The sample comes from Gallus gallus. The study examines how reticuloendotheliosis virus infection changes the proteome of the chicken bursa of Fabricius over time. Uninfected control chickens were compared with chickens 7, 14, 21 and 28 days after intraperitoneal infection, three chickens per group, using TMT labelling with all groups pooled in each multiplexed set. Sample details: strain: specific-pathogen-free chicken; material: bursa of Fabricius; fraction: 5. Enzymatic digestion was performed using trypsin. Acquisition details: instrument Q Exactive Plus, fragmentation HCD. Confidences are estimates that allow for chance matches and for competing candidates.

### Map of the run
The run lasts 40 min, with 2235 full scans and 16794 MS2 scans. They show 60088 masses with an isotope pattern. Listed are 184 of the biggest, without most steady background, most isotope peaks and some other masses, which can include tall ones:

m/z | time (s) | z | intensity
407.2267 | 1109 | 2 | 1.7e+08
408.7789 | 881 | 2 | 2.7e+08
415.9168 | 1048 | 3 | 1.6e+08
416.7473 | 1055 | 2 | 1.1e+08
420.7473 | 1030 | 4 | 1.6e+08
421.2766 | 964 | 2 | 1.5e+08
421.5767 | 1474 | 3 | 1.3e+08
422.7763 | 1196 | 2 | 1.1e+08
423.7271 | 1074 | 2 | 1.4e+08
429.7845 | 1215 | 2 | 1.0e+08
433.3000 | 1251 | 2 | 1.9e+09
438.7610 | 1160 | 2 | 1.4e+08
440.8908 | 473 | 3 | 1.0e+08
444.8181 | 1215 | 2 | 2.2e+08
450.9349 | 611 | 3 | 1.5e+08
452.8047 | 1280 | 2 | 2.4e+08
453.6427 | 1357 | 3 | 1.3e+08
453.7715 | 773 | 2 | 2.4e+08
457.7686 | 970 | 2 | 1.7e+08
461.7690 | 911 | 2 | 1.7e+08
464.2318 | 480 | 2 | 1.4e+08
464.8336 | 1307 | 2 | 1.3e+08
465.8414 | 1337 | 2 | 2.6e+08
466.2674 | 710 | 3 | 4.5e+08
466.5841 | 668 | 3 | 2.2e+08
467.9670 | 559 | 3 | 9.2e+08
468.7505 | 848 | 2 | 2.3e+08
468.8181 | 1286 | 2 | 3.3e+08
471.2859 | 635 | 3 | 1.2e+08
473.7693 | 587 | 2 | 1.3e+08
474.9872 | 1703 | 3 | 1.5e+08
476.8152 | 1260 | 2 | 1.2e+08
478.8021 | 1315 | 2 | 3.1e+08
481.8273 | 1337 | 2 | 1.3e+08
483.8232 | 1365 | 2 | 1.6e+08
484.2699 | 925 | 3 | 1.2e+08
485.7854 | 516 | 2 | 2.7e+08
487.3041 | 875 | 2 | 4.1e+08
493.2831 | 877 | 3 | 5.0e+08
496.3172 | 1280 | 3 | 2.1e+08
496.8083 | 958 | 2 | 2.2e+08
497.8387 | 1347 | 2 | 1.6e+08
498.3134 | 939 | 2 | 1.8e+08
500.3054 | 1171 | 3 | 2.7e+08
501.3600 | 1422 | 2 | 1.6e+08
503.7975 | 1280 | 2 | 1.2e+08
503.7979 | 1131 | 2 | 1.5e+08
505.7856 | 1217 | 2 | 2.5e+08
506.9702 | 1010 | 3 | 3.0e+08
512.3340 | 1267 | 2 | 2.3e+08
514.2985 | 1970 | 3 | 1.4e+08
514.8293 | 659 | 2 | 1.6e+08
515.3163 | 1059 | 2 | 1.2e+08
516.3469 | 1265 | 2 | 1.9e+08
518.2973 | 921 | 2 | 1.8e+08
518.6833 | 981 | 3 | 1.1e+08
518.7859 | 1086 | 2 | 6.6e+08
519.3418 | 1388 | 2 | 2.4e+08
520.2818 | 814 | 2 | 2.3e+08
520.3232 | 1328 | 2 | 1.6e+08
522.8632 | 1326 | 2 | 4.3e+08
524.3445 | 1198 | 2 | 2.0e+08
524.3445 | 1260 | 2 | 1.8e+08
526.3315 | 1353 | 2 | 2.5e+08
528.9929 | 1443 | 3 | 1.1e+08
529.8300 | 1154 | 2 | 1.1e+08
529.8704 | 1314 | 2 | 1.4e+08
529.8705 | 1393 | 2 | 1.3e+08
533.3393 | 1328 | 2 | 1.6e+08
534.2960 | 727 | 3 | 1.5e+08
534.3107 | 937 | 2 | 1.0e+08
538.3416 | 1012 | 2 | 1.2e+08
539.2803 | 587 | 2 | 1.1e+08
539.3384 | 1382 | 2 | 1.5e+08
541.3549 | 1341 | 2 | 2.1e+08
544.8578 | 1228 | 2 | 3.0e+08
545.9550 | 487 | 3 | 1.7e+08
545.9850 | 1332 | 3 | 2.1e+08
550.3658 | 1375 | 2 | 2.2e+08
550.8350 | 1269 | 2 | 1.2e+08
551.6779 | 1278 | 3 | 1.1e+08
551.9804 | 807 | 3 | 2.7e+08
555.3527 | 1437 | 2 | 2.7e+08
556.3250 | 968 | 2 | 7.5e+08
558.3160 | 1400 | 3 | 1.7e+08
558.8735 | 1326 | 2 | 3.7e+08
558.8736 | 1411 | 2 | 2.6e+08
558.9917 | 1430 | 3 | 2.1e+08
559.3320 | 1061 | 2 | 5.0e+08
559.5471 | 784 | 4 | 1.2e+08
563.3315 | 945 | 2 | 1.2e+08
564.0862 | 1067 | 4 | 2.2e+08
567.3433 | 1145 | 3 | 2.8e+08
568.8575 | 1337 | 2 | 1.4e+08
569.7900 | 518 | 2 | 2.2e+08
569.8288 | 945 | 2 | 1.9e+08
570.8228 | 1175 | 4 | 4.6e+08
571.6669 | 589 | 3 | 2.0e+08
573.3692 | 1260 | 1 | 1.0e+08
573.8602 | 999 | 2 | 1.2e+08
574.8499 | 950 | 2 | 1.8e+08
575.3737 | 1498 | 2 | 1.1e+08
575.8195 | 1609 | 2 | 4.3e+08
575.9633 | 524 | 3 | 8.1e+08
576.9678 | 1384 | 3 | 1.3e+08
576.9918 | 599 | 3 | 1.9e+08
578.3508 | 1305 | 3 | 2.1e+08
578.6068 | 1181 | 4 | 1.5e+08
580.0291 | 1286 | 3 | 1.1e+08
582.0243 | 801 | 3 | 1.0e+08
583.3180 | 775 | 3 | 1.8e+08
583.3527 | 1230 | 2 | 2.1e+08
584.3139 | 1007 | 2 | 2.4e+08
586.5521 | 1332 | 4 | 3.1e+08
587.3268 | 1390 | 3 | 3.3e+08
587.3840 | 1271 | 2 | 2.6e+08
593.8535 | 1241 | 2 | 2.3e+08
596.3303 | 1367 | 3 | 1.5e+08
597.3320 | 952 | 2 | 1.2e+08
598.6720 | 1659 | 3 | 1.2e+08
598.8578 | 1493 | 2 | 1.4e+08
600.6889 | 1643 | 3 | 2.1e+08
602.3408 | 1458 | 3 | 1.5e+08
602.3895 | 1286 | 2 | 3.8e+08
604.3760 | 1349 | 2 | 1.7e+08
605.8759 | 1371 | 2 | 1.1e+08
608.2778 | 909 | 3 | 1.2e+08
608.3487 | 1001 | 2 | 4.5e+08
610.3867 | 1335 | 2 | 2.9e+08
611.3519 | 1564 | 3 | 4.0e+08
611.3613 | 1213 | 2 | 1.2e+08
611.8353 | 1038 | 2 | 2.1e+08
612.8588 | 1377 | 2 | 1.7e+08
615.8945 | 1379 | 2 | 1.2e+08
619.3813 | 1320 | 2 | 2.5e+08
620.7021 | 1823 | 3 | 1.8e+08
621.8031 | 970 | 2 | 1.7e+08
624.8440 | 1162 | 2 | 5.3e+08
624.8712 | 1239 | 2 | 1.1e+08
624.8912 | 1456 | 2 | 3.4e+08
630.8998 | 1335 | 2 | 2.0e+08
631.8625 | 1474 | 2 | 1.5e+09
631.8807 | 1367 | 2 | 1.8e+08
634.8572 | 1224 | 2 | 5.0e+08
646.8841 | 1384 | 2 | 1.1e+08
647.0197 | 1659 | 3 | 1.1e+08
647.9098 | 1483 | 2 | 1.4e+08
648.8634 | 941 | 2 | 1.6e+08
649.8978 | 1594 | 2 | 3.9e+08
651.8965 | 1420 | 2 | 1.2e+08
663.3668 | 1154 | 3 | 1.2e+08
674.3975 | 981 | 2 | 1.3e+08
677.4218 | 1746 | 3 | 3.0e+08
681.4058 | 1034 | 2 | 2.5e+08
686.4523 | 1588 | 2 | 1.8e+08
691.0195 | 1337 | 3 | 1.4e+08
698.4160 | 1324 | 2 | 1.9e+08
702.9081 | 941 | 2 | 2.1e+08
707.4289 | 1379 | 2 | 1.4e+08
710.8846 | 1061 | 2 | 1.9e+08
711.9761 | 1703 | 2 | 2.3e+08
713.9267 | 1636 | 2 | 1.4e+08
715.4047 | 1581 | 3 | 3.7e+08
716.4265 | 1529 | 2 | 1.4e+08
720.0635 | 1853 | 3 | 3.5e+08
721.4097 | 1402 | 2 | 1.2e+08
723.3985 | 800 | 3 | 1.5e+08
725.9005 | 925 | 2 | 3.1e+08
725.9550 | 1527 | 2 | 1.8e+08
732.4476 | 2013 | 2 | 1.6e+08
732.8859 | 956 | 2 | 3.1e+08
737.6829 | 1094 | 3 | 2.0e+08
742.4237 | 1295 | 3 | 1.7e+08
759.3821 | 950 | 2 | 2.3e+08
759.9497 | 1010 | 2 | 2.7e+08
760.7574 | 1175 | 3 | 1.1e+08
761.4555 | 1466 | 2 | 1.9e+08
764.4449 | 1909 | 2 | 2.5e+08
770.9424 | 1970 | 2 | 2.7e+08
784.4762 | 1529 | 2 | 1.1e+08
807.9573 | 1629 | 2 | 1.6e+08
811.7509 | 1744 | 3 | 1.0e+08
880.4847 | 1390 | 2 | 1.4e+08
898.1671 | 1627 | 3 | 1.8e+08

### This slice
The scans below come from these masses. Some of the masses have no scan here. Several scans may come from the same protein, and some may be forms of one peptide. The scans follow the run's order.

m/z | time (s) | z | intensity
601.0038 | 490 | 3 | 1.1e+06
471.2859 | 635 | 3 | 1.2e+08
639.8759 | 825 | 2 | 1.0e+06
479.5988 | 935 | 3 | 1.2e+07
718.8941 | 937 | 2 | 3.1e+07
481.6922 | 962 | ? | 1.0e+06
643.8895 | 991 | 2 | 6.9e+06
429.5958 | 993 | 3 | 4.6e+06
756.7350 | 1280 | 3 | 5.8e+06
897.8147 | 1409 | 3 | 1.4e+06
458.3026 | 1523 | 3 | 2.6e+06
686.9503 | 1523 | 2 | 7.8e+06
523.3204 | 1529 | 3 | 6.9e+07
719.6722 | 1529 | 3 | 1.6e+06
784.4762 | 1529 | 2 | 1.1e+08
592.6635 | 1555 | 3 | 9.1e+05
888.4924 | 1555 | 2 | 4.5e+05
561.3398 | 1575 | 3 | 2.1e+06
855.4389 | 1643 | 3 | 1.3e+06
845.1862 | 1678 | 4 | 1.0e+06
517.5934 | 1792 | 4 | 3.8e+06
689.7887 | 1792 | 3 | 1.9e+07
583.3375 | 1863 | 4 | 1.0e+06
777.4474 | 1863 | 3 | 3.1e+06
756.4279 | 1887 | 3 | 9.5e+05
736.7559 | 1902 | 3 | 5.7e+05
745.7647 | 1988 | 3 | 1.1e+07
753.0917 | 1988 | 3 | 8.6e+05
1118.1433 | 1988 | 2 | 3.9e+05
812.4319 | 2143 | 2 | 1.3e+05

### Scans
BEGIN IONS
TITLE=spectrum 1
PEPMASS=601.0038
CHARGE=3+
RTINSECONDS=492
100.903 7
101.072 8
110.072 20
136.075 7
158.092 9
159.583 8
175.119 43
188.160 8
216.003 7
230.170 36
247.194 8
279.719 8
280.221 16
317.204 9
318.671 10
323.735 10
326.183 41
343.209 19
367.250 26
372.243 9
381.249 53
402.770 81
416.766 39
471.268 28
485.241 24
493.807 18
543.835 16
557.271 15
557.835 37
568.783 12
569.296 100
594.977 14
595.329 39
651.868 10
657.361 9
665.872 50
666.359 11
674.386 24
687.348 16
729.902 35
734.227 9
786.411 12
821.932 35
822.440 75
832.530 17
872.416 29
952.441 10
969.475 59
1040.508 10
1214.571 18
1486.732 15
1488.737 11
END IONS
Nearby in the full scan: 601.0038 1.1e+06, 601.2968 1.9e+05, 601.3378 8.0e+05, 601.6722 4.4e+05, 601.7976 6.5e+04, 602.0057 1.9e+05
Assignment: (tmt)-K(tmt)SSAPGQSEQPAR
Probability correct: 99%
Protein: WIZ zinc finger (WIZ, A0A8V0XKD4)
What each peak is:
969.475 → y9
381.249 → b3²⁺
665.872 → b9²⁺
175.119 → y1
326.183 → y3-NH3
595.329 → p-NH3³⁺
416.766 → b4²⁺
557.835 → b7²⁺
230.170 → whole tag
729.902 → b10²⁺
872.416 → y8
471.268 → y4
485.241 → y9²⁺
343.209 → y3
493.807 → b6²⁺
1214.571 → y12
832.530 → b4
687.348 → y6
952.441 → y9-NH3
1040.508 → y10
372.243 → b3-H2O²⁺
657.361 → b9-NH3²⁺
158.092 → y1-NH3
101.072 → immonium Q

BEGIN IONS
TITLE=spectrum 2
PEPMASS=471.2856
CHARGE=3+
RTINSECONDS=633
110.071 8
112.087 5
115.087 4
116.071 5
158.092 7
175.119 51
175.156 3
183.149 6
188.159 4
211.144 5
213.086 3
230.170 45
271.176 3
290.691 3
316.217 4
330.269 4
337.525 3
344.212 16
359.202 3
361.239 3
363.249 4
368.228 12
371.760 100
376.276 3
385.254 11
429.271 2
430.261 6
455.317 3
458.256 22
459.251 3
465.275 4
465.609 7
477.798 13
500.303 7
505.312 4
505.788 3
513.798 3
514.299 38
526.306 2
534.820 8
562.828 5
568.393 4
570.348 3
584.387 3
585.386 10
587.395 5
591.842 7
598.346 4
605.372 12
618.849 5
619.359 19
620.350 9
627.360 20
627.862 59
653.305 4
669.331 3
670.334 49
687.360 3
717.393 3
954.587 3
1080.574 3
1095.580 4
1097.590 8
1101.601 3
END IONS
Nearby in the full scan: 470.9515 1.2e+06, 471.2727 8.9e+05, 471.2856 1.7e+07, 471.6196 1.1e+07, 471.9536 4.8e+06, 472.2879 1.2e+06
Assignment: (tmt)-NNPDK(tmt)PLR
Probability correct: 99%
Protein: WD repeat-containing protein 1 (WDR1, O93277)
What each peak is:
371.760 → y4²⁺
175.119 → y1
670.334 → b4
230.170 → whole tag
514.299 → b5²⁺
458.256 → b2
344.212 → b1
477.798 → y6²⁺
368.228 → y3-NH3
385.254 → y3
534.820 → y7²⁺
158.092 → y1-NH3
465.609 → p-NH3³⁺
430.261 → a2
183.149 → PL-CO internal
562.828 → b6²⁺
112.087 → immonium R-NH3
211.144 → PL internal
465.275 → p-H2O³⁺
363.249 → y4-NH3²⁺
316.217 → a1
653.305 → b4-NH3
455.317 → K(tmt)P internal
954.587 → y6
505.788 → b5-NH3²⁺
271.176 → y2-NH3
213.086 → PD internal
526.306 → y7-NH3²⁺
429.271 → y5²⁺

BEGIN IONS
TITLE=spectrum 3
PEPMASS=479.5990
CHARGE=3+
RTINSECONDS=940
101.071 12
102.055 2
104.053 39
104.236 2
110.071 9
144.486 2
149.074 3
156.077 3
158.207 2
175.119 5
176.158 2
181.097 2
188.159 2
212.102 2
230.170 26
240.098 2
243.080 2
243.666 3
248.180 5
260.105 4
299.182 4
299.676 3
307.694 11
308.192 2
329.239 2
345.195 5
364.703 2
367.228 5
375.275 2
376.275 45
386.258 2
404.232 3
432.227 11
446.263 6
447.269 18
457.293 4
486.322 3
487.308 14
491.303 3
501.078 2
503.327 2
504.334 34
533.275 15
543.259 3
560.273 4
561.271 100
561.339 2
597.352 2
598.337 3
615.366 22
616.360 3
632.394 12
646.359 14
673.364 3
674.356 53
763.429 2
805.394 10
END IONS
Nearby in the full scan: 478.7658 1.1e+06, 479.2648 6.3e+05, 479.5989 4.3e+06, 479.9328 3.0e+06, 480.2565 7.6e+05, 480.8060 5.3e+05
Assignment: (tmt)-DSEIMQQK(tmt)
Probability correct: 99%
Protein: Small EDRK-rich factor 1B (LOC107052389, A0A3Q2TSE5)
What each peak is:
561.271 → b3
674.356 → b4
376.275 → y1
104.053 → immonium M
504.334 → y2
230.170 → whole tag
615.366 → y3-NH3
533.275 → a3
646.359 → a4
487.308 → y2-NH3
632.394 → y3
101.071 → immonium Q
432.227 → b2
805.394 → b5
345.195 → b1
260.105 → MQ internal
486.322 → y2-H2O
404.232 → a2
543.259 → b3-H2O
763.429 → y4
102.055 → immonium E

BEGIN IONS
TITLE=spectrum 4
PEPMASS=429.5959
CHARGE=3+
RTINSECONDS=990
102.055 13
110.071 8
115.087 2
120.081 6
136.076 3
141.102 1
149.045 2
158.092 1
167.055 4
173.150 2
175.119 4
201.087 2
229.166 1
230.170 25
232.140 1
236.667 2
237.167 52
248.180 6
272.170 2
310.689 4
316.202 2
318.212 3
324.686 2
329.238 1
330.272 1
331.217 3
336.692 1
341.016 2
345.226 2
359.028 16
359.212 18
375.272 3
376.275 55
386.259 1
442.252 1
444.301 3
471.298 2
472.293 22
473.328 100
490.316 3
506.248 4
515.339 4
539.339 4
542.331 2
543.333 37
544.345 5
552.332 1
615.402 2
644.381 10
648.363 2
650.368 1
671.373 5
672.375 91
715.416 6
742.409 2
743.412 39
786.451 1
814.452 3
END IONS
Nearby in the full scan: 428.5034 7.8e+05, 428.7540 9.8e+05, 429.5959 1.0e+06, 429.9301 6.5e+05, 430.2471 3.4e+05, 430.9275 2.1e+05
Assignment: (tmt)-ELAEAAPK(tmt)
Probability correct: 99%
Protein: NADP-retinol dehydrogenase (RDH10, A0A1D5PLZ3)
What each peak is:
473.328 → y2
672.375 → b4
376.275 → y1
237.167 → y2²⁺
743.412 → b5
543.333 → b3
230.170 → whole tag
472.293 → b2
359.212 → b1
102.055 → immonium E
644.381 → a4
715.416 → a5
515.339 → a3
331.217 → a1
444.301 → a2
814.452 → b6
201.087 → AE internal
615.402 → y4
786.451 → a6

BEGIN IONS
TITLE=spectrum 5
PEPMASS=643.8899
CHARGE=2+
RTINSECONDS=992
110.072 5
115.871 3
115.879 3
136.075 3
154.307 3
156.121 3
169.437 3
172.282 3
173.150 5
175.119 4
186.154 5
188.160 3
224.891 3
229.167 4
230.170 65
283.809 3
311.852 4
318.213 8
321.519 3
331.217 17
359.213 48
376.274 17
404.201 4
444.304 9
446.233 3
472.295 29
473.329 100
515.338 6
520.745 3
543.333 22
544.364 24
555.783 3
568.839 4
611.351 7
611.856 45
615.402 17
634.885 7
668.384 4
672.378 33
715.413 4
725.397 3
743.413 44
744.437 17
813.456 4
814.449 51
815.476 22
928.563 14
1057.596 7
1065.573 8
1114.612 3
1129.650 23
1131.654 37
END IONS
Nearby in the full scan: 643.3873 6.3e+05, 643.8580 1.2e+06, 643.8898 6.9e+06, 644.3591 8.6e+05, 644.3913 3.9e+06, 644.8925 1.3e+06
The same neutral mass as scan 4, in a different charge state and at about the same time. Recurring here: that scan's b2, b3, b4, b5, b6, y1, y2 and y4.
Assignment: (tmt)-ELAEAAPK(tmt)
Probability correct: 99%
Protein: NADP-retinol dehydrogenase (RDH10, A0A1D5PLZ3)
What each peak is:
473.329 → y2
230.170 → whole tag
814.449 → b6
359.213 → b1
743.413 → b5
672.378 → b4
472.295 → b2
544.364 → y3
815.476 → y6
543.333 → b3
744.437 → y5
331.217 → a1
615.402 → y4
376.274 → y1
928.563 → y7
444.304 → a2
634.885 → p-H2O²⁺
515.338 → a3
715.413 → a5
725.397 → b5-H2O

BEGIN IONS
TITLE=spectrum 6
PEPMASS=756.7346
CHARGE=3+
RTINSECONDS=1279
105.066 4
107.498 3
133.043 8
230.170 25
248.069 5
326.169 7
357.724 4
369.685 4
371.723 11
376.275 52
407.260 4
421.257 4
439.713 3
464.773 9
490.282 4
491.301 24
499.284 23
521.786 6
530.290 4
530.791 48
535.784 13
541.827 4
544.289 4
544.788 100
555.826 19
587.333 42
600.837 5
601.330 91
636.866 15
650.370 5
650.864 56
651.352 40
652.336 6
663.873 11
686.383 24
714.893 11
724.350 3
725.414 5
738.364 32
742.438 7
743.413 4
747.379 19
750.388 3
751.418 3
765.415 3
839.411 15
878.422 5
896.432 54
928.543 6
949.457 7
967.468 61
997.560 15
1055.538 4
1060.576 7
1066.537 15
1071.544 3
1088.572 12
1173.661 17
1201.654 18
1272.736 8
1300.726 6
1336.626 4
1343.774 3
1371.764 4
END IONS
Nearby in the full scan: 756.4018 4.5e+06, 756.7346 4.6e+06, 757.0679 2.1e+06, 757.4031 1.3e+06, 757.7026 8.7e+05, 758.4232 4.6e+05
Assignment: (tmt)-RLGGEVSC(cam)LVAGTSC(cam)DK(tmt) isolated at M+1
Probability correct: 99%
Protein: Electron transfer flavoprotein subunit alpha (ETFA, A0A8V1A376)
What each peak is:
544.788 → b8²⁺
601.330 → b9²⁺
967.468 → y7
650.864 → b10²⁺
896.432 → y6
376.275 → y1
738.364 → y4
230.170 → whole tag
491.301 → y2
686.383 → b11²⁺
1201.654 → b9
1173.661 → a9
839.411 → y5
1066.537 → y8
535.784 → b8-H2O²⁺
1088.572 → b8
714.893 → b12²⁺
371.723 → b5²⁺
464.773 → b7²⁺
133.043 → immonium C(cam)
742.438 → b5
326.169 → y3²⁺
1060.576 → a8
949.457 → y7-H2O
1300.726 → b10
928.543 → b7
878.422 → y6-H2O
248.069 → SC(cam) internal
725.414 → b5-NH3
369.685 → y4²⁺
421.257 → b6²⁺
1371.764 → b11
1071.544 → b8-NH3
439.713 → y6-H2O²⁺
765.415 → b13²⁺

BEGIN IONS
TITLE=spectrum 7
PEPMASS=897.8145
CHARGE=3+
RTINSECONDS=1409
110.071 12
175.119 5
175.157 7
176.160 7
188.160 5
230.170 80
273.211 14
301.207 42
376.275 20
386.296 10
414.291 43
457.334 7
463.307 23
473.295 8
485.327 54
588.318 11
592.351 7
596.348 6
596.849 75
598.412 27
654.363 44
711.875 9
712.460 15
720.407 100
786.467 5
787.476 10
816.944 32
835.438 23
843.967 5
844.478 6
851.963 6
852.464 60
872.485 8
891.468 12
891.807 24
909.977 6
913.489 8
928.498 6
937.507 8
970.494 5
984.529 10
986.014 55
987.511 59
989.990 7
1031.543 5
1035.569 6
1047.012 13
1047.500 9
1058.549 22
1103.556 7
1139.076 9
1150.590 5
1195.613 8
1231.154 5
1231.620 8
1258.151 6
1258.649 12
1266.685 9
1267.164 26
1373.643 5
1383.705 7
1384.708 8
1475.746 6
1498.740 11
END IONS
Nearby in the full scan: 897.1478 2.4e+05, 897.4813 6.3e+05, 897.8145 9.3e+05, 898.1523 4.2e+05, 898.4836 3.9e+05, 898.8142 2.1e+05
Assignment: (tmt)-ALALNC(cam)DAPLDDK(tmt)N(deam)GAESK(tmt) isolated at M+1
Probability correct: 90%
Protein: E3 ubiquitin-protein ligase UHRF (UHRF2, A0A8V0YPN2)
What each peak is:
720.407 → y5
230.170 → whole tag
596.849 → y7²⁺
852.464 → y12²⁺
987.511 → b7
986.014 → b14²⁺
485.327 → b3
654.363 → y8²⁺
414.291 → b2
301.207 → b1
816.944 → y11²⁺
598.412 → b4
891.807 → p-NH3³⁺
463.307 → y2
835.438 → y6
1058.549 → b8
376.275 → y1
712.460 → b5
273.211 → a1
1047.012 → y15²⁺
891.468 → p-H2O³⁺
1498.740 → b12
588.318 → DDK(tmt) internal
386.296 → a2
1139.076 → y17²⁺
711.875 → y9²⁺
1384.708 → b11 13C
473.295 → DK(tmt) internal
872.485 → b6
1195.613 → y18²⁺
457.334 → a3
592.351 → y3
989.990 → y14²⁺
1103.556 → y16²⁺
1383.705 → b11
909.977 → y13²⁺
928.498 → b13²⁺

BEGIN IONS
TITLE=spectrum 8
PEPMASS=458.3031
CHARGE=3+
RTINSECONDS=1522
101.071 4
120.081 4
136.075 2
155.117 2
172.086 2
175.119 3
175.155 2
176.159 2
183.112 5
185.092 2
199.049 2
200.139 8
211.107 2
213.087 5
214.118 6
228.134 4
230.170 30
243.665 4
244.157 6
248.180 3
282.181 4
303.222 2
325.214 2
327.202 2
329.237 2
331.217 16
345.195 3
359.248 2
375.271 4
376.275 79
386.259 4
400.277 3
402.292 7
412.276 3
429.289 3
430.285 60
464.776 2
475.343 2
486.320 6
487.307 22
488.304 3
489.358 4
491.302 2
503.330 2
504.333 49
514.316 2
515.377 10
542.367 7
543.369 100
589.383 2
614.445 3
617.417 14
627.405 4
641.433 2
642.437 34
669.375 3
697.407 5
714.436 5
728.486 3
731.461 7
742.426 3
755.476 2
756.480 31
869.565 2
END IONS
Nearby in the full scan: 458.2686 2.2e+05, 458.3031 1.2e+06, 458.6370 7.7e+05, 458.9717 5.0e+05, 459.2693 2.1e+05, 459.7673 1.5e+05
Assignment: (tmt)-TVLVNLQK(tmt)
Probability correct: 99%
Protein: Dipeptidyl peptidase 1 (CTSC, A0A8V0XNR7)
What each peak is:
543.369 → b3
376.275 → y1
430.285 → b2
504.333 → y2
642.437 → b4
756.480 → b5
230.170 → whole tag
487.307 → y2-NH3
331.217 → b1
617.417 → y3
515.377 → a3
200.139 → NL-CO internal
402.292 → a2
731.461 → y4
486.320 → y2-H2O
244.157 → y2-NH3²⁺
214.118 → VN internal
714.436 → y4-NH3
228.134 → NL internal
101.071 → immonium Q
728.486 → a5
614.445 → a4
412.276 → b2-H2O
327.202 → LVN internal
359.248 → y1-NH3
303.222 → a1
869.565 → b6

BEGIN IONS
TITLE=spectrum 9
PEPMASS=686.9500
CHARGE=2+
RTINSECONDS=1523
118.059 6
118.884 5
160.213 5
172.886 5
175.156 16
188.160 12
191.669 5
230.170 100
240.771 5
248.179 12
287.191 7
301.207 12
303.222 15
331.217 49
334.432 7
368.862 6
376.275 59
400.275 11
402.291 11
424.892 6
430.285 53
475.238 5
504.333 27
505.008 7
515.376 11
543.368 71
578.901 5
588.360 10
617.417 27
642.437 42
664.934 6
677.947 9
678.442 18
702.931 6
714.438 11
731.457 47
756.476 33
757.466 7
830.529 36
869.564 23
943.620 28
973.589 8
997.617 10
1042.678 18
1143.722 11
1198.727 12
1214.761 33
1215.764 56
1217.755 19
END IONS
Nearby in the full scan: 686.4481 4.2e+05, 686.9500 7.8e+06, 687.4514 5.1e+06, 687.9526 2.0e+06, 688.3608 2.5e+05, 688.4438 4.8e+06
The same neutral mass as scan 8, at another charge and at about the same time. Recurring here: scan 8's b3, b4, b5, b6, y1, y2, y3 and y4.
Assignment: (tmt)-TVLVNLQK(tmt)
Probability correct: 99%
Protein: Dipeptidyl peptidase 1 (CTSC, A0A8V0XNR7)
What each peak is:
230.170 → whole tag
543.368 → b3
376.275 → y1
430.285 → b2
331.217 → b1
731.457 → y4
642.437 → b4
830.529 → y5
756.476 → b5
943.620 → y6
617.417 → y3
504.333 → y2
869.564 → b6
1042.678 → y7
303.222 → a1
714.438 → y4-NH3
515.376 → a3
402.291 → a2
997.617 → b7
677.947 → p-H2O²⁺

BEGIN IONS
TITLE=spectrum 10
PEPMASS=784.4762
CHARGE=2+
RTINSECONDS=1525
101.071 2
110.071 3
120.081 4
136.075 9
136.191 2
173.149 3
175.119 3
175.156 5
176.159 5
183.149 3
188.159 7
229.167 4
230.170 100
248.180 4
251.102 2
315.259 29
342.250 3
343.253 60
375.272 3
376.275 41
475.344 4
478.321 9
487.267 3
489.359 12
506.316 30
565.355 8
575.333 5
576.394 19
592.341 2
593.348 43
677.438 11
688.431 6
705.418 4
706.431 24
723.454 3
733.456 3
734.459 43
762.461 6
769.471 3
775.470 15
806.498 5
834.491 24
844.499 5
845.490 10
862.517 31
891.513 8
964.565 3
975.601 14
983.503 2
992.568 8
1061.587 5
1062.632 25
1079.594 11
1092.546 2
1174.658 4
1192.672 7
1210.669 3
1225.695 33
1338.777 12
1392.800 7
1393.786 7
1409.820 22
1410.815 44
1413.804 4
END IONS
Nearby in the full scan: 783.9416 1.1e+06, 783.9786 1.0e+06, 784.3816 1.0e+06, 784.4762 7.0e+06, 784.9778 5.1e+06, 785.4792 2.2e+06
Assignment: (tmt)-LYSIQGTSLK(tmt)
Probability correct: 99%
Protein: WD repeat-containing protein 1 (WDR1, O93277)
What each peak is:
230.170 → whole tag
343.253 → b1
734.459 → y5
593.348 → b3
376.275 → y1
1225.695 → y9
862.517 → y6
506.316 → b2
315.259 → a1
1062.632 → y8
834.491 → b5
706.431 → b4
576.394 → y3
775.470 → p-H2O²⁺
975.601 → y7
489.359 → y2
1079.594 → b8
677.438 → y4
845.490 → y6-NH3
478.321 → a2
136.075 → immonium Y
992.568 → b7
891.513 → b6
565.355 → a3
1192.672 → b9
575.333 → b3-H2O
806.498 → a5
844.499 → y6-H2O
1061.587 → b8-H2O
1174.658 → b9-H2O
964.565 → a7
251.102 → YS internal
101.071 → immonium Q

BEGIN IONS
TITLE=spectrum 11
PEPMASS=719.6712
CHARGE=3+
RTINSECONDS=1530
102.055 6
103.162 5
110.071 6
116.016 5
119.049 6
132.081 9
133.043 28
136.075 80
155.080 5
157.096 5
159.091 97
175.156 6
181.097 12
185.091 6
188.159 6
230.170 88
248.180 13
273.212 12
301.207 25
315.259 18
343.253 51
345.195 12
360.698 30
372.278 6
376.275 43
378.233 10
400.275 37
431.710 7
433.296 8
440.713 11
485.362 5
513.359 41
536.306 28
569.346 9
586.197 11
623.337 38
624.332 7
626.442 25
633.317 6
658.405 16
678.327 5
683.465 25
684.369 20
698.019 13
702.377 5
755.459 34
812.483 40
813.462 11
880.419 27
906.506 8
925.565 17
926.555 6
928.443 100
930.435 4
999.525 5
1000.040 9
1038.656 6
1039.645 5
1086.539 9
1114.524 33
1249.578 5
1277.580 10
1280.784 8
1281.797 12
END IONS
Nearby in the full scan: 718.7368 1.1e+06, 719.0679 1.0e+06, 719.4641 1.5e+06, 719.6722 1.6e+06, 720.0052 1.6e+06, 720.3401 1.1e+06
Assignment: (tmt)-IPEDEDWYC(cam)PSC(cam)K(tmt)
Probability correct: 99%
Protein: E3 ubiquitin-protein ligase UHRF (UHRF2, A0A8V0YPN2)
What each peak is:
928.443 → b6
159.091 → immonium W
230.170 → whole tag
136.075 → immonium Y
343.253 → b1
376.275 → y1
623.337 → y3
1114.524 → b7
360.698 → y4²⁺
133.043 → immonium C(cam)
536.306 → y2
880.419 → y5
684.369 → b4
315.259 → a1
586.197 → PEDED internal
440.713 → y5²⁺
1277.580 → b8
569.346 → b3
431.710 → y5-H2O²⁺
185.091 → PS internal
102.055 → immonium E
157.096 → PS-CO internal
702.377 → y4-H2O

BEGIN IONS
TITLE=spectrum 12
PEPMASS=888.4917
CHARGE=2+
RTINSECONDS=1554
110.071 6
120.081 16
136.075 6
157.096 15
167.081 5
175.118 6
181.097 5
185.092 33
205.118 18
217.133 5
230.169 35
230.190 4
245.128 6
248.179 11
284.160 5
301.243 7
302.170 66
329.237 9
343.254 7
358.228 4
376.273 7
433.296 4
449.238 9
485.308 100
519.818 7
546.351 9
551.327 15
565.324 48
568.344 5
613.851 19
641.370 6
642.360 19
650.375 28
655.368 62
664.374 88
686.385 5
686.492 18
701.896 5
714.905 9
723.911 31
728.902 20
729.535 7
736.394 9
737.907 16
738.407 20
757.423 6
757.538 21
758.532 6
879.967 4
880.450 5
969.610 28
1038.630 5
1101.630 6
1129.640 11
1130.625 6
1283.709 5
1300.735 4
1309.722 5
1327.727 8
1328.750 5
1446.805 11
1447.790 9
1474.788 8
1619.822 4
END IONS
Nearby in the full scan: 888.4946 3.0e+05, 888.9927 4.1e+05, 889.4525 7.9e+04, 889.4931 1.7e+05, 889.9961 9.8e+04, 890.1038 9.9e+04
Assignment: (tmt)-VK(tmt)APDC(cam)PTFPSV
Probability correct: 99%
Protein: Secreted frizzled-related protein 1 (SFRP1, Q9DEQ4)
What each peak is:
664.374 → b8²⁺
302.170 → y3
655.368 → b8-H2O²⁺
565.324 → b6²⁺
230.169 → whole tag
185.092 → PS internal
969.610 → b5
757.538 → b3
738.407 → b9²⁺ 13C
728.902 → b9-H2O²⁺
613.851 → b7²⁺
686.492 → b2
205.118 → y2
120.081 → immonium F
737.907 → b9²⁺
157.096 → PS-CO internal
1129.640 → b6
449.238 → y4
329.237 → b1
301.243 → a1
729.535 → a3
245.128 → FP internal
217.133 → FP-CO internal
284.160 → y3-H2O
1309.722 → b8-H2O
167.081 → PS-H2O internal

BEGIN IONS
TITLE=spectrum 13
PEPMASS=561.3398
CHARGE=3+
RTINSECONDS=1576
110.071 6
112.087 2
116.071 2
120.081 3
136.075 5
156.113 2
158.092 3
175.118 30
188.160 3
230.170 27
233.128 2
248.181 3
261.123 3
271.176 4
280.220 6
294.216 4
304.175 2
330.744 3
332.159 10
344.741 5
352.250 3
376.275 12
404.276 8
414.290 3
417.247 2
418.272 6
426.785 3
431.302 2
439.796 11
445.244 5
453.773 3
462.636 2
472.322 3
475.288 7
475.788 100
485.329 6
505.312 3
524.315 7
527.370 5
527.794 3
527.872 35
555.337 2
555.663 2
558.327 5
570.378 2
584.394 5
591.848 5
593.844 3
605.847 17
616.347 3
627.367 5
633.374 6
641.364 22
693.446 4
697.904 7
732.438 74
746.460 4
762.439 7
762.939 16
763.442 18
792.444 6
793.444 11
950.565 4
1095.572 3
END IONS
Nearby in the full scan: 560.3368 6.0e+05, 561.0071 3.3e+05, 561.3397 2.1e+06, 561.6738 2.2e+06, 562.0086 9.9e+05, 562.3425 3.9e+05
Assignment: (tmt)-K(tmt)TFDPYAIIR
Probability correct: 99%
Protein: KRR1 small subunit processome component (RCJMB04_11h12, Q5ZKE0)
What each peak is:
475.788 → b4²⁺
732.438 → y6
175.118 → y1
230.170 → whole tag
641.364 → b7²⁺
605.847 → b6²⁺
332.159 → PYA internal
697.904 → b8²⁺
524.315 → b5²⁺
418.272 → b3²⁺
136.075 → immonium Y
558.327 → PYAII internal
445.244 → PYAI internal
344.741 → b2²⁺
271.176 → y2-NH3
294.216 → b1²⁺
950.565 → b4
120.081 → immonium F
472.322 → y4
158.092 → y1-NH3
261.123 → PY internal
1095.572 → y9
112.087 → immonium R-NH3
233.128 → PY-CO internal
555.663 → p-NH3³⁺
555.337 → p-H2O³⁺
Likely interfering peptide: (tmt)-ALAVIK(tmt)PPHLLQEK(tmt), 4+, precursor 561.87. Ions: y1 376.275, b2 414.290, b3 485.329, b4 584.394, y3 633.374, y4 746.460

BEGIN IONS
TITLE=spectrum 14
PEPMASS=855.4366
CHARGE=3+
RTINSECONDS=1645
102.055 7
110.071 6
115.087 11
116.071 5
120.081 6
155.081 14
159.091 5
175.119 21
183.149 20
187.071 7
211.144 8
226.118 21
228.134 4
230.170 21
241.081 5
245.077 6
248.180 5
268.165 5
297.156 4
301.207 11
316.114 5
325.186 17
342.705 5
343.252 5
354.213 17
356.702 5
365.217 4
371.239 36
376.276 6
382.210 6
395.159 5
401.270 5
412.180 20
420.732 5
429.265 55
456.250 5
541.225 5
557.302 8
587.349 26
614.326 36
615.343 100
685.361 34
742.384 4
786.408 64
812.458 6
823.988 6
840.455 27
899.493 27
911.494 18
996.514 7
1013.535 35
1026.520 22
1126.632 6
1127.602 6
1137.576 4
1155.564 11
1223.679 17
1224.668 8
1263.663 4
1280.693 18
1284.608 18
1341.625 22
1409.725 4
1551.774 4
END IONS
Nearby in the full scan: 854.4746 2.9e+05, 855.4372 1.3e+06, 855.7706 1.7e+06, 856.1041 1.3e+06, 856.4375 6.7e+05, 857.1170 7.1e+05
Assignment: (tmt)-AQWPQADEEGPLNLTAGGEPVR
Probability correct: 99%
Protein: WIZ zinc finger (WIZ, A0A8V0XKD4)
What each peak is:
615.343 → b3
786.408 → y8
429.265 → b2
371.239 → y3
614.326 → y6
1013.535 → y10
685.361 → y7
899.493 → y9
840.455 → b5
587.349 → a3
1341.625 → b10
1026.520 → b7
230.170 → whole tag
175.119 → y1
226.118 → PQ internal
183.149 → PL-CO internal
412.180 → PQAD internal
1280.693 → y13
911.494 → b6
1284.608 → b9
354.213 → y3-NH3
1223.679 → y12
325.186 → PLN internal
155.081 → GP internal
301.207 → b1
1155.564 → b8
211.144 → PL internal
557.302 → y5
102.055 → immonium E
187.071 → AD internal
996.514 → y10-NH3
245.077 → DE internal
382.210 → GPLN internal
812.458 → a5
268.165 → GPL internal
159.091 → immonium W
401.270 → a2
541.225 → PQADE internal
316.114 → ADE internal
1263.663 → y13-NH3
297.156 → PQA internal
228.134 → LN internal
1409.725 → y14
1551.774 → b12

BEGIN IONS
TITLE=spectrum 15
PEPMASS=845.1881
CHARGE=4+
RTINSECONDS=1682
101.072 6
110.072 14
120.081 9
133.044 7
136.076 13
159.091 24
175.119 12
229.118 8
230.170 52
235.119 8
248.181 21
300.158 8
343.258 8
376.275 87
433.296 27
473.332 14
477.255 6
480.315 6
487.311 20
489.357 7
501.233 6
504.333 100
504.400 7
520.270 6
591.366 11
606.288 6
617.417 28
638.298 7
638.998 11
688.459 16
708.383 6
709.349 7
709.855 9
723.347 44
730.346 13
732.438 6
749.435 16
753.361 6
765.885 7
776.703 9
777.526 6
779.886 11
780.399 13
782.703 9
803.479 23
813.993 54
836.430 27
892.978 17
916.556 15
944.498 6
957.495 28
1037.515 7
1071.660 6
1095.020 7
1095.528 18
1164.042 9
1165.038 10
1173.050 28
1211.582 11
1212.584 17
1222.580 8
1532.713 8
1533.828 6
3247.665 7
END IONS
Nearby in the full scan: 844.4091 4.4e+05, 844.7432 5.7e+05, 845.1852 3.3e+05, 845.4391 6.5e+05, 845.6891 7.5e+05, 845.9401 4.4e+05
Assignment: (tmt)-LHESQEEEPHILLEC(cam)DSSVLDAIQK(tmt)
Probability correct: 99%
Protein: IBA57 homolog, iron-sulfur cluster assembly (IBA57, A0A8V1A585)
What each peak is:
504.333 → y2
376.275 → y1
230.170 → whole tag
723.347 → b10²⁺
957.495 → b14²⁺
617.417 → y3
1173.050 → b18-H2O²⁺
836.430 → b12²⁺
803.479 → y5
487.311 → y2-NH3
1095.528 → b16²⁺ 13C
892.978 → b13²⁺
1212.584 → b8 13C
688.459 → y4
916.556 → y6
110.072 → immonium H
730.346 → b16³⁺
1211.582 → b8
779.886 → b11²⁺
343.258 → b1
1222.580 → b19-H2O²⁺
229.118 → LD internal
235.119 → PH internal
300.158 → LDA internal
1037.515 → b15²⁺
133.044 → immonium C(cam)
1095.020 → b16²⁺
480.315 → b2
606.288 → b8²⁺
101.072 → immonium Q
477.255 → b6²⁺
520.270 → b11³⁺

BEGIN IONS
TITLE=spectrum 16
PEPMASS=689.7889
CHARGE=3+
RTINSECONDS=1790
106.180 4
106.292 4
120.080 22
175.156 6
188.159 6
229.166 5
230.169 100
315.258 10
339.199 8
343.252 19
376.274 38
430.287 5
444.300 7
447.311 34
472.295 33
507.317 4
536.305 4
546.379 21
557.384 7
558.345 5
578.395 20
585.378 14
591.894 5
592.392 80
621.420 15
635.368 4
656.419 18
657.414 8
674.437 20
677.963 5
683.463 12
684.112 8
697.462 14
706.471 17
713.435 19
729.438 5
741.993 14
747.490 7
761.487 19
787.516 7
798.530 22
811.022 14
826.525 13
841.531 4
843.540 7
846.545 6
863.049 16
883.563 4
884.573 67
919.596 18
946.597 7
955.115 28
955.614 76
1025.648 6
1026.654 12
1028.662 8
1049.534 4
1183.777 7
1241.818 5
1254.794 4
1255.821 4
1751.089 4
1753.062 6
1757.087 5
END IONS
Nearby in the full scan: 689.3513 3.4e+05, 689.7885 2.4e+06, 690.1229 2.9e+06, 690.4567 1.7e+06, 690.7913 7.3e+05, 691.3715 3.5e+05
Assignment: (tmt)-LELAGLK(tmt)PLQVAK(tmt)
Probability correct: 99%
Protein: Dynactin subunit 1 (DCTN1, P35458)
What each peak is:
230.169 → whole tag
592.392 → b7²⁺
884.573 → y6
376.274 → y1
447.311 → y2
472.295 → b2
798.530 → y11²⁺
546.379 → y3
674.437 → y4
343.252 → b1
761.487 → b10²⁺
713.435 → b5
656.419 → b4
706.471 → y9²⁺
863.049 → y12²⁺
621.420 → y7²⁺
585.378 → b3
741.993 → y10²⁺
697.462 → b9²⁺
811.022 → b11²⁺
826.525 → b6
315.258 → a1
657.414 → y4-NH3
339.199 → PLQ internal
684.112 → p-NH3³⁺
557.384 → a3
787.516 → y5
1183.777 → b7
444.300 → a2
846.545 → b12²⁺
430.287 → y2-NH3
677.963 → y8²⁺
1241.818 → y7

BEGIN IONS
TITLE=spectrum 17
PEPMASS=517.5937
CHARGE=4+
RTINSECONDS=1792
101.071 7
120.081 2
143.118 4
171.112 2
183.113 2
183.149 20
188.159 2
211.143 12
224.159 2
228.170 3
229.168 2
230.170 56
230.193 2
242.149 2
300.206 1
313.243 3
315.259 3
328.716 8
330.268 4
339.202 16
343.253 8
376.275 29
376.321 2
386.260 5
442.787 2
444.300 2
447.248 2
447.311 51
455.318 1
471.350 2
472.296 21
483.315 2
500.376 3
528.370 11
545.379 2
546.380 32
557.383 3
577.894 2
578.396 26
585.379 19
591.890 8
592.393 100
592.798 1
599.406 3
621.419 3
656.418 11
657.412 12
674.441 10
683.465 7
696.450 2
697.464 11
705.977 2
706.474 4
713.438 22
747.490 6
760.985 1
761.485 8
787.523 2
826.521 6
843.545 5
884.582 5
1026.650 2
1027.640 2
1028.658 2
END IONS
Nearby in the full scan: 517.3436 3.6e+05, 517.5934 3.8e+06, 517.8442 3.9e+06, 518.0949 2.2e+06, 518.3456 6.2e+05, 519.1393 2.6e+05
The same neutral mass as scan 16, in a different charge state and at about the same time. Shared peaks include scan 16's y1, y2, y3, y4, y5, y6, y7²⁺ and y9²⁺.
Assignment: (tmt)-LELAGLK(tmt)PLQVAK(tmt)
Probability correct: 99%
Protein: Dynactin subunit 1 (DCTN1, P35458)
What each peak is:
592.393 → b7²⁺
230.170 → whole tag
447.311 → y2
546.380 → y3
376.275 → y1
713.438 → b5
472.296 → b2
183.149 → PL-CO internal
585.379 → b3
339.202 → PLQ internal
657.412 → y4-NH3
211.143 → PL internal
697.464 → b9²⁺
656.418 → b4
528.370 → y3-H2O
674.441 → y4
761.485 → b10²⁺
343.253 → b1
101.071 → immonium Q
826.521 → b6
884.582 → y6
706.474 → y9²⁺
143.118 → GL-CO internal
315.259 → a1
557.383 → a3
621.419 → y7²⁺
599.406 → AGLK(tmt) internal
242.149 → LQ internal
224.159 → y2²⁺
471.350 → LK(tmt) internal
787.523 → y5
444.300 → a2
171.112 → GL internal
442.787 → y6²⁺
455.318 → K(tmt)P internal

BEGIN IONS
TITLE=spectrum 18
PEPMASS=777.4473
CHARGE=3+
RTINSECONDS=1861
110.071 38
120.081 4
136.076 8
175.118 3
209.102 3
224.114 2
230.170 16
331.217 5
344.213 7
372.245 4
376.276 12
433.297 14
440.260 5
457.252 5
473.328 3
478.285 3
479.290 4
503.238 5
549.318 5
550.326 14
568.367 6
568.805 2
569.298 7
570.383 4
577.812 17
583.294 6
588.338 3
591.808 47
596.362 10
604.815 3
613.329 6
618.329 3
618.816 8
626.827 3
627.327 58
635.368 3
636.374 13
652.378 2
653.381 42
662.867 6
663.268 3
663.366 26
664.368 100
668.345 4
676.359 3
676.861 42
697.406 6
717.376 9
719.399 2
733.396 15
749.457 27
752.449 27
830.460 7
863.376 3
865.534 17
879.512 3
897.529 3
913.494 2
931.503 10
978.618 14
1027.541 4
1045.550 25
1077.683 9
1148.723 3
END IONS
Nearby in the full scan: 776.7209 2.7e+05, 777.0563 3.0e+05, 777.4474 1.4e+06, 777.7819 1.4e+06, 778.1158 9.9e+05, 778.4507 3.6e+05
Assignment: (tmt)-NPFELTNHAVLLVGYGK(tmt)
Probability correct: 99%
Protein: Dipeptidyl peptidase 1 (CTSC, A0A8V0XNR7)
What each peak is:
627.327 → b9²⁺
591.808 → b8²⁺
653.381 → y4
676.861 → b10²⁺
110.071 → immonium H
752.449 → y5
1045.550 → b7
865.534 → y6
230.170 → whole tag
733.396 → b11²⁺
978.618 → y7
433.297 → y2
376.276 → y1
596.362 → y3
931.503 → b6
717.376 → b4
1077.683 → y8
618.816 → b9-NH3²⁺
136.076 → immonium Y
344.213 → b1
830.460 → b5
583.294 → b8-NH3²⁺
668.345 → b10-NH3²⁺
1027.541 → b7-H2O
120.081 → immonium F
209.102 → HA internal
1148.723 → y9
588.338 → b3
635.368 → y4-H2O
913.494 → b6-H2O

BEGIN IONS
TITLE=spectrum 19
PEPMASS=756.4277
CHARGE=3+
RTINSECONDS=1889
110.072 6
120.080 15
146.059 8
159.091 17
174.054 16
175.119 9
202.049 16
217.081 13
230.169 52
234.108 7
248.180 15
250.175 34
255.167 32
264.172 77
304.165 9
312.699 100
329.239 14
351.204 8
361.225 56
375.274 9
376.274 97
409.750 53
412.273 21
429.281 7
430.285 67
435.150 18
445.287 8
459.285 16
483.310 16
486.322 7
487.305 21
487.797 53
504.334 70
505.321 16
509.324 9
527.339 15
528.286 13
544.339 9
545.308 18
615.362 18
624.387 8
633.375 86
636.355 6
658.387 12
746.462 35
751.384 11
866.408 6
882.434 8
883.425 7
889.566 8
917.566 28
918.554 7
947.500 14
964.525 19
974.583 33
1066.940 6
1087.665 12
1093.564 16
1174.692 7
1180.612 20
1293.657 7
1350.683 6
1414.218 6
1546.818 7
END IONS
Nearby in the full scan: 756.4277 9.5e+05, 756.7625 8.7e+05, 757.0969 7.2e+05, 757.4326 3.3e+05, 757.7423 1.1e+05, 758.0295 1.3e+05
Assignment: (tmt)-VTPPPPVGLSEW(diox)IEQK(tmt)
Probability correct: 90%
Protein: Electron transfer flavoprotein subunit alpha (ETFA, A0A8V1A376)
What each peak is:
376.274 → y1
633.375 → y3
504.334 → y2
430.285 → b2
230.169 → whole tag
746.462 → y4
974.583 → b8
917.566 → b7
412.273 → b2-H2O
487.305 → y2-NH3
1180.612 → y7
964.525 → y5
435.150 → SEW(diox) internal
545.308 → PPPPVG internal
615.362 → y3-H2O
159.091 → immonium W
1093.564 → y6
527.339 → b3
329.239 → b1
947.500 → y5-NH3
217.081 → SE internal
1087.665 → b9
509.324 → b3-H2O
624.387 → b4
351.204 → PPVG internal
889.566 → a7
1174.692 → b10
1546.818 → y11
486.322 → y2-H2O

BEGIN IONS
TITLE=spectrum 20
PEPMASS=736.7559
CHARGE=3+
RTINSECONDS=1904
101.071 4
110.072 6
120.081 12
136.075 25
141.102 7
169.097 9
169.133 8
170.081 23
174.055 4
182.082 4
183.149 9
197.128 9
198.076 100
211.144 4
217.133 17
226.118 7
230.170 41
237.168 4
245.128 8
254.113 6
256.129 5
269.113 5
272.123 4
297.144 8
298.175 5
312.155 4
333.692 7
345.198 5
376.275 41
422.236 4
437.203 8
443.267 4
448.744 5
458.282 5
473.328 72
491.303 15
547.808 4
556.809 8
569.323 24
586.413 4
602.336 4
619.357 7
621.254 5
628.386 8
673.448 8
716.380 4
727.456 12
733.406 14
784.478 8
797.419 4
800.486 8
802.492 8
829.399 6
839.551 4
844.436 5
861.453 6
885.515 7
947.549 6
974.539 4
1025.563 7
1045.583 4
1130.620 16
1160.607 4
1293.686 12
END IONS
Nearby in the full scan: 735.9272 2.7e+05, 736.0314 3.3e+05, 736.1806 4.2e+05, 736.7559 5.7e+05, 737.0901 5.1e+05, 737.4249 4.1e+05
Assignment: (tmt)-LDGLVGTSTGYIESLPK(tmt)
Probability correct: 99%
Protein: Nucleosome assembly protein 1 like 1 (NAP1L1, E1BZS2)
What each peak is:
473.328 → y2
376.275 → y1
230.170 → whole tag
136.075 → immonium Y
1130.620 → b10
727.456 → b5
1293.686 → b11
628.386 → b4
802.492 → y5
673.448 → y4
784.478 → b6
885.515 → b7
298.175 → SLP internal
458.282 → b2
237.168 → y2²⁺
586.413 → y3

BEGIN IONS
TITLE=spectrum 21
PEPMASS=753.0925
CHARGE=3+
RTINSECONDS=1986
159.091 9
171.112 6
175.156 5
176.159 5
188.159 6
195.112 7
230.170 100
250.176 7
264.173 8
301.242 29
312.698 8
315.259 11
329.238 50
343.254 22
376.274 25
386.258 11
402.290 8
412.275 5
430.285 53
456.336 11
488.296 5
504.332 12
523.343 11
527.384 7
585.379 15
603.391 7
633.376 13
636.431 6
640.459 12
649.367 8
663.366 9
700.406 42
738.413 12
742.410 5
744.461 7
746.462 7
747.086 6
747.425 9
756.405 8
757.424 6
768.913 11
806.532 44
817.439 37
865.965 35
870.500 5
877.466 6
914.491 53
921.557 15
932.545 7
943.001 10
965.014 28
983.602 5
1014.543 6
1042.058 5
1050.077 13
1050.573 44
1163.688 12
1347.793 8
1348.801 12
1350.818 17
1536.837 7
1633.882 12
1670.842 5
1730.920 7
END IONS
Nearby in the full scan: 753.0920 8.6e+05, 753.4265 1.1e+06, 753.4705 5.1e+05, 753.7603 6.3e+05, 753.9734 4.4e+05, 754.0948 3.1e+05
Relative to scan 19, this peptide measures about 10.01 Da lighter. Recurring here: that scan's b1, b2, y1, y2, y3 and y4.
Assignment: (tmt)-VTPPPPVGLSEWIEQK(tmt) with a sodium ion in place of a proton (+21.982 Da); the site is not settled
Probability correct: 90%
Protein: Electron transfer flavoprotein subunit alpha (ETFA, A0A8V1A376)
What each peak is:
230.170 → whole tag
430.285 → b2
914.491 → y14²⁺
329.238 → b1
817.439 → y12²⁺
865.965 → y13²⁺
301.242 → a1
965.014 → y15²⁺
376.274 → y1
633.376 → y3
1633.882 → y12
504.332 → y2
768.913 → y11²⁺
159.091 → immonium W
747.425 → p-H2O³⁺ 13C
402.290 → a2
1730.920 → y13
746.462 → y4
195.112 → PP internal
932.545 → y5
171.112 → GL internal
747.086 → p-H2O³⁺
412.275 → b2-H2O

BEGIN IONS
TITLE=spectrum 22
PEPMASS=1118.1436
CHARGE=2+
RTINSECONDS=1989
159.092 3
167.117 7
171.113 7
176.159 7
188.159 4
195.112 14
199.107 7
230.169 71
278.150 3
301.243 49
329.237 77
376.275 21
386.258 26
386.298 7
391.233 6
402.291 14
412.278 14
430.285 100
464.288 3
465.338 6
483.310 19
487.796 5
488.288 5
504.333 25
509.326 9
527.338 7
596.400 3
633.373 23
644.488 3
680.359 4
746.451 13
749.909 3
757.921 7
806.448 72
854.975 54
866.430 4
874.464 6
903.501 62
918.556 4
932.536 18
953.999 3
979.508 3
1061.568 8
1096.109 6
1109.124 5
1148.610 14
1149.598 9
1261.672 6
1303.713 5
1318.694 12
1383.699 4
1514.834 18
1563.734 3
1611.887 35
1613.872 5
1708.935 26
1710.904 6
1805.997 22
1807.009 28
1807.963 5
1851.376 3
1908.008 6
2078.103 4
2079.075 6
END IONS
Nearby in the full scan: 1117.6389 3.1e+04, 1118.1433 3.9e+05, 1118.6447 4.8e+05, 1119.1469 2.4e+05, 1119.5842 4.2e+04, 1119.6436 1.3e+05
Against scan 21, the neutral mass is about 21.98 Da lighter. The peaks in common include that scan's b1, b2, y1, y2, y3, y4 and y5. Moved by the same mass, divided by the ion's charge: scan 21's y11²⁺ to 757.921, y12 to 1611.887, y12²⁺ to 806.448, y13 to 1708.935, y13²⁺ to 854.975.
Assignment: (tmt)-VTPPPPVGLSEWIEQK(tmt)
Probability correct: 99%
Protein: Electron transfer flavoprotein subunit alpha (ETFA, A0A8V1A376)
What each peak is:
430.285 → b2
329.237 → b1
806.448 → y12²⁺
230.169 → whole tag
903.501 → y14²⁺
854.975 → y13²⁺
301.243 → a1
1611.887 → y12
1807.009 → y14 13C
1708.935 → y13
504.333 → y2
633.373 → y3
1805.997 → y14
376.275 → y1
932.536 → y5
1514.834 → y11
412.278 → b2-H2O
402.291 → a2
1148.610 → y7
195.112 → PP internal
746.451 → y4
509.326 → b3-H2O
1061.568 → y6
167.117 → PP-CO internal
757.921 → y11²⁺
199.107 → TP internal
171.113 → GL internal
527.338 → b3
391.233 → PPPV internal
488.288 → PPPPV internal
1109.124 → p-H2O²⁺
464.288 → PPVGL internal
159.092 → immonium W

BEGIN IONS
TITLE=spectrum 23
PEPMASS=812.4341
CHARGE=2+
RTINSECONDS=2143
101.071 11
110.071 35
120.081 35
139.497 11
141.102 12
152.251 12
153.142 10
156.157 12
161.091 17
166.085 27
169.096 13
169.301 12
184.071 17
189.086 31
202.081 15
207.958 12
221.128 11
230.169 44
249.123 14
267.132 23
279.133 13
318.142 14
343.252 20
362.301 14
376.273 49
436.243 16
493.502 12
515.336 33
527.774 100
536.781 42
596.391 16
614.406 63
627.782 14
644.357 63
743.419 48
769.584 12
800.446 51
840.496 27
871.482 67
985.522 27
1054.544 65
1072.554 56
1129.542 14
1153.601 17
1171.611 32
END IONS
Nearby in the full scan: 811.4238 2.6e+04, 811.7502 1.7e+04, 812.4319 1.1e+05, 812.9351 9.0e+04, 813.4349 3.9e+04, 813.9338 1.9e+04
Assignment: (tmt)-IWDVGANSVVSTF
Probability correct: 99%
Protein: WD repeat-containing protein 1 (WDR1, O93277)
What each peak is:
871.482 → b6
1054.544 → b8-H2O
644.357 → b3
1072.554 → b8
800.446 → b5
743.419 → b4
230.169 → whole tag
120.081 → immonium F
189.086 → ST internal
985.522 → b7
166.085 → y1
267.132 → y2
343.252 → b1
161.091 → ST-CO internal
1153.601 → b9-H2O
184.071 → NS-H2O internal
202.081 → NS internal
249.123 → y2-H2O

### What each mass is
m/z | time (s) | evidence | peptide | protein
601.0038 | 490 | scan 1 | (tmt)-K(tmt)SSAPGQSEQPAR | WIZ
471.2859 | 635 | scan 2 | (tmt)-NNPDK(tmt)PLR | WDR1
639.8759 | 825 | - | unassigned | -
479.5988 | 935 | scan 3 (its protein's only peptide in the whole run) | (tmt)-DSEIMQQK(tmt) | Small EDRK-rich factor 1B (A0A3Q2TSE5) (rests on one peptide)
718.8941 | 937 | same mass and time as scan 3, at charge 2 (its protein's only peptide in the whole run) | (tmt)-DSEIMQQK(tmt) | Small EDRK-rich factor 1B (A0A3Q2TSE5) (rests on one peptide)
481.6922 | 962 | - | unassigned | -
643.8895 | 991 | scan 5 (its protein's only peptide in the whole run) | (tmt)-ELAEAAPK(tmt) | RDH10 (rests on one peptide)
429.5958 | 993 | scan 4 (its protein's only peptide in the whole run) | (tmt)-ELAEAAPK(tmt) | RDH10 (rests on one peptide)
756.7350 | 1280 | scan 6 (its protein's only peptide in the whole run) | (tmt)-RLGGEVSC(cam)LVAGTSC(cam)DK(tmt) isolated at M+1 | ETFA (rests on one peptide)
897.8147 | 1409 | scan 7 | (tmt)-ALALNC(cam)DAPLDDK(tmt)N(deam)GAESK(tmt) isolated at M+1 | UHRF2
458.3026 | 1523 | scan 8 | (tmt)-TVLVNLQK(tmt) | CTSC
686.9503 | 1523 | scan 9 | (tmt)-TVLVNLQK(tmt) | CTSC
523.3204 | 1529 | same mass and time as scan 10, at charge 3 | (tmt)-LYSIQGTSLK(tmt) | WDR1
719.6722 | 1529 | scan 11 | (tmt)-IPEDEDWYC(cam)PSC(cam)K(tmt) | UHRF2
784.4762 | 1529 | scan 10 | (tmt)-LYSIQGTSLK(tmt) | WDR1
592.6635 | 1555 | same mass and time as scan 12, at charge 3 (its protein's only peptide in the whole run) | (tmt)-VK(tmt)APDC(cam)PTFPSV | SFRP1 (rests on one peptide)
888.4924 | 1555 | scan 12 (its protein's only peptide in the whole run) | (tmt)-VK(tmt)APDC(cam)PTFPSV | SFRP1 (rests on one peptide)
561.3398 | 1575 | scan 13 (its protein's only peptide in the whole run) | (tmt)-K(tmt)TFDPYAIIR | KRR1 small subunit processome component (Q5ZKE0) (rests on one peptide)
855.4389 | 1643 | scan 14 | (tmt)-AQWPQADEEGPLNLTAGGEPVR | WIZ
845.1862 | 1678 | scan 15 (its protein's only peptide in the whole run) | (tmt)-LHESQEEEPHILLEC(cam)DSSVLDAIQK(tmt) | IBA57 (rests on one peptide)
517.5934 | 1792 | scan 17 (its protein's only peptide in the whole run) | (tmt)-LELAGLK(tmt)PLQVAK(tmt) | DCTN1 (rests on one peptide)
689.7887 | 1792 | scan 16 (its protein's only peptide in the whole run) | (tmt)-LELAGLK(tmt)PLQVAK(tmt) | DCTN1 (rests on one peptide)
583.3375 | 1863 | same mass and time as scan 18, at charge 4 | (tmt)-NPFELTNHAVLLVGYGK(tmt) | CTSC
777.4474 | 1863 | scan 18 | (tmt)-NPFELTNHAVLLVGYGK(tmt) | CTSC
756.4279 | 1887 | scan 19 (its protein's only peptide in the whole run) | (tmt)-VTPPPPVGLSEW(diox)IEQK(tmt) | ETFA (rests on one peptide)
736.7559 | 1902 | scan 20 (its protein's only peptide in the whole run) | (tmt)-LDGLVGTSTGYIESLPK(tmt) | NAP1L1 (rests on one peptide)
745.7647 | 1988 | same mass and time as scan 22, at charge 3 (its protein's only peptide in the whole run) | (tmt)-VTPPPPVGLSEWIEQK(tmt) | ETFA (rests on one peptide)
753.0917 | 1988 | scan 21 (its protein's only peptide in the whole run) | (tmt)-VTPPPPVGLSEWIEQK(tmt) with a sodium ion in place of a proton (+21.982 Da) (unlocalised) | ETFA (rests on one peptide)
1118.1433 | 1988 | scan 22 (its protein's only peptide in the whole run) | (tmt)-VTPPPPVGLSEWIEQK(tmt) | ETFA (rests on one peptide)
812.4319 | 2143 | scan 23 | (tmt)-IWDVGANSVVSTF | WDR1

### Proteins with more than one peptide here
- Scans 1 and 14: 2 peptides of WIZ zinc finger (WIZ, A0A8V0XKD4). These scans cover residues 1179-1191 and 1367-1388 of its 1994 residues.
- Scans 2, 10 and 23: 3 peptides of WD repeat-containing protein 1 (WDR1, O93277). These scans cover residues 262-274, 309-316 and 473-482 of its 609 residues.
- Scans 6, 19, 21 and 22: 2 peptides of Electron transfer flavoprotein subunit alpha (ETFA, A0A8V1A376). These scans cover residues 70-86 and 212-227 of its 357 residues.
- Scans 7 and 11: 2 peptides of E3 ubiquitin-protein ligase UHRF (UHRF2, A0A8V0YPN2). These scans cover residues 385-397 and 540-558 of its 816 residues.
- Scans 8, 9 and 18: 2 peptides of Dipeptidyl peptidase 1 (CTSC, A0A8V0XNR7). These scans cover residues 60-67 and 395-411 of its 460 residues.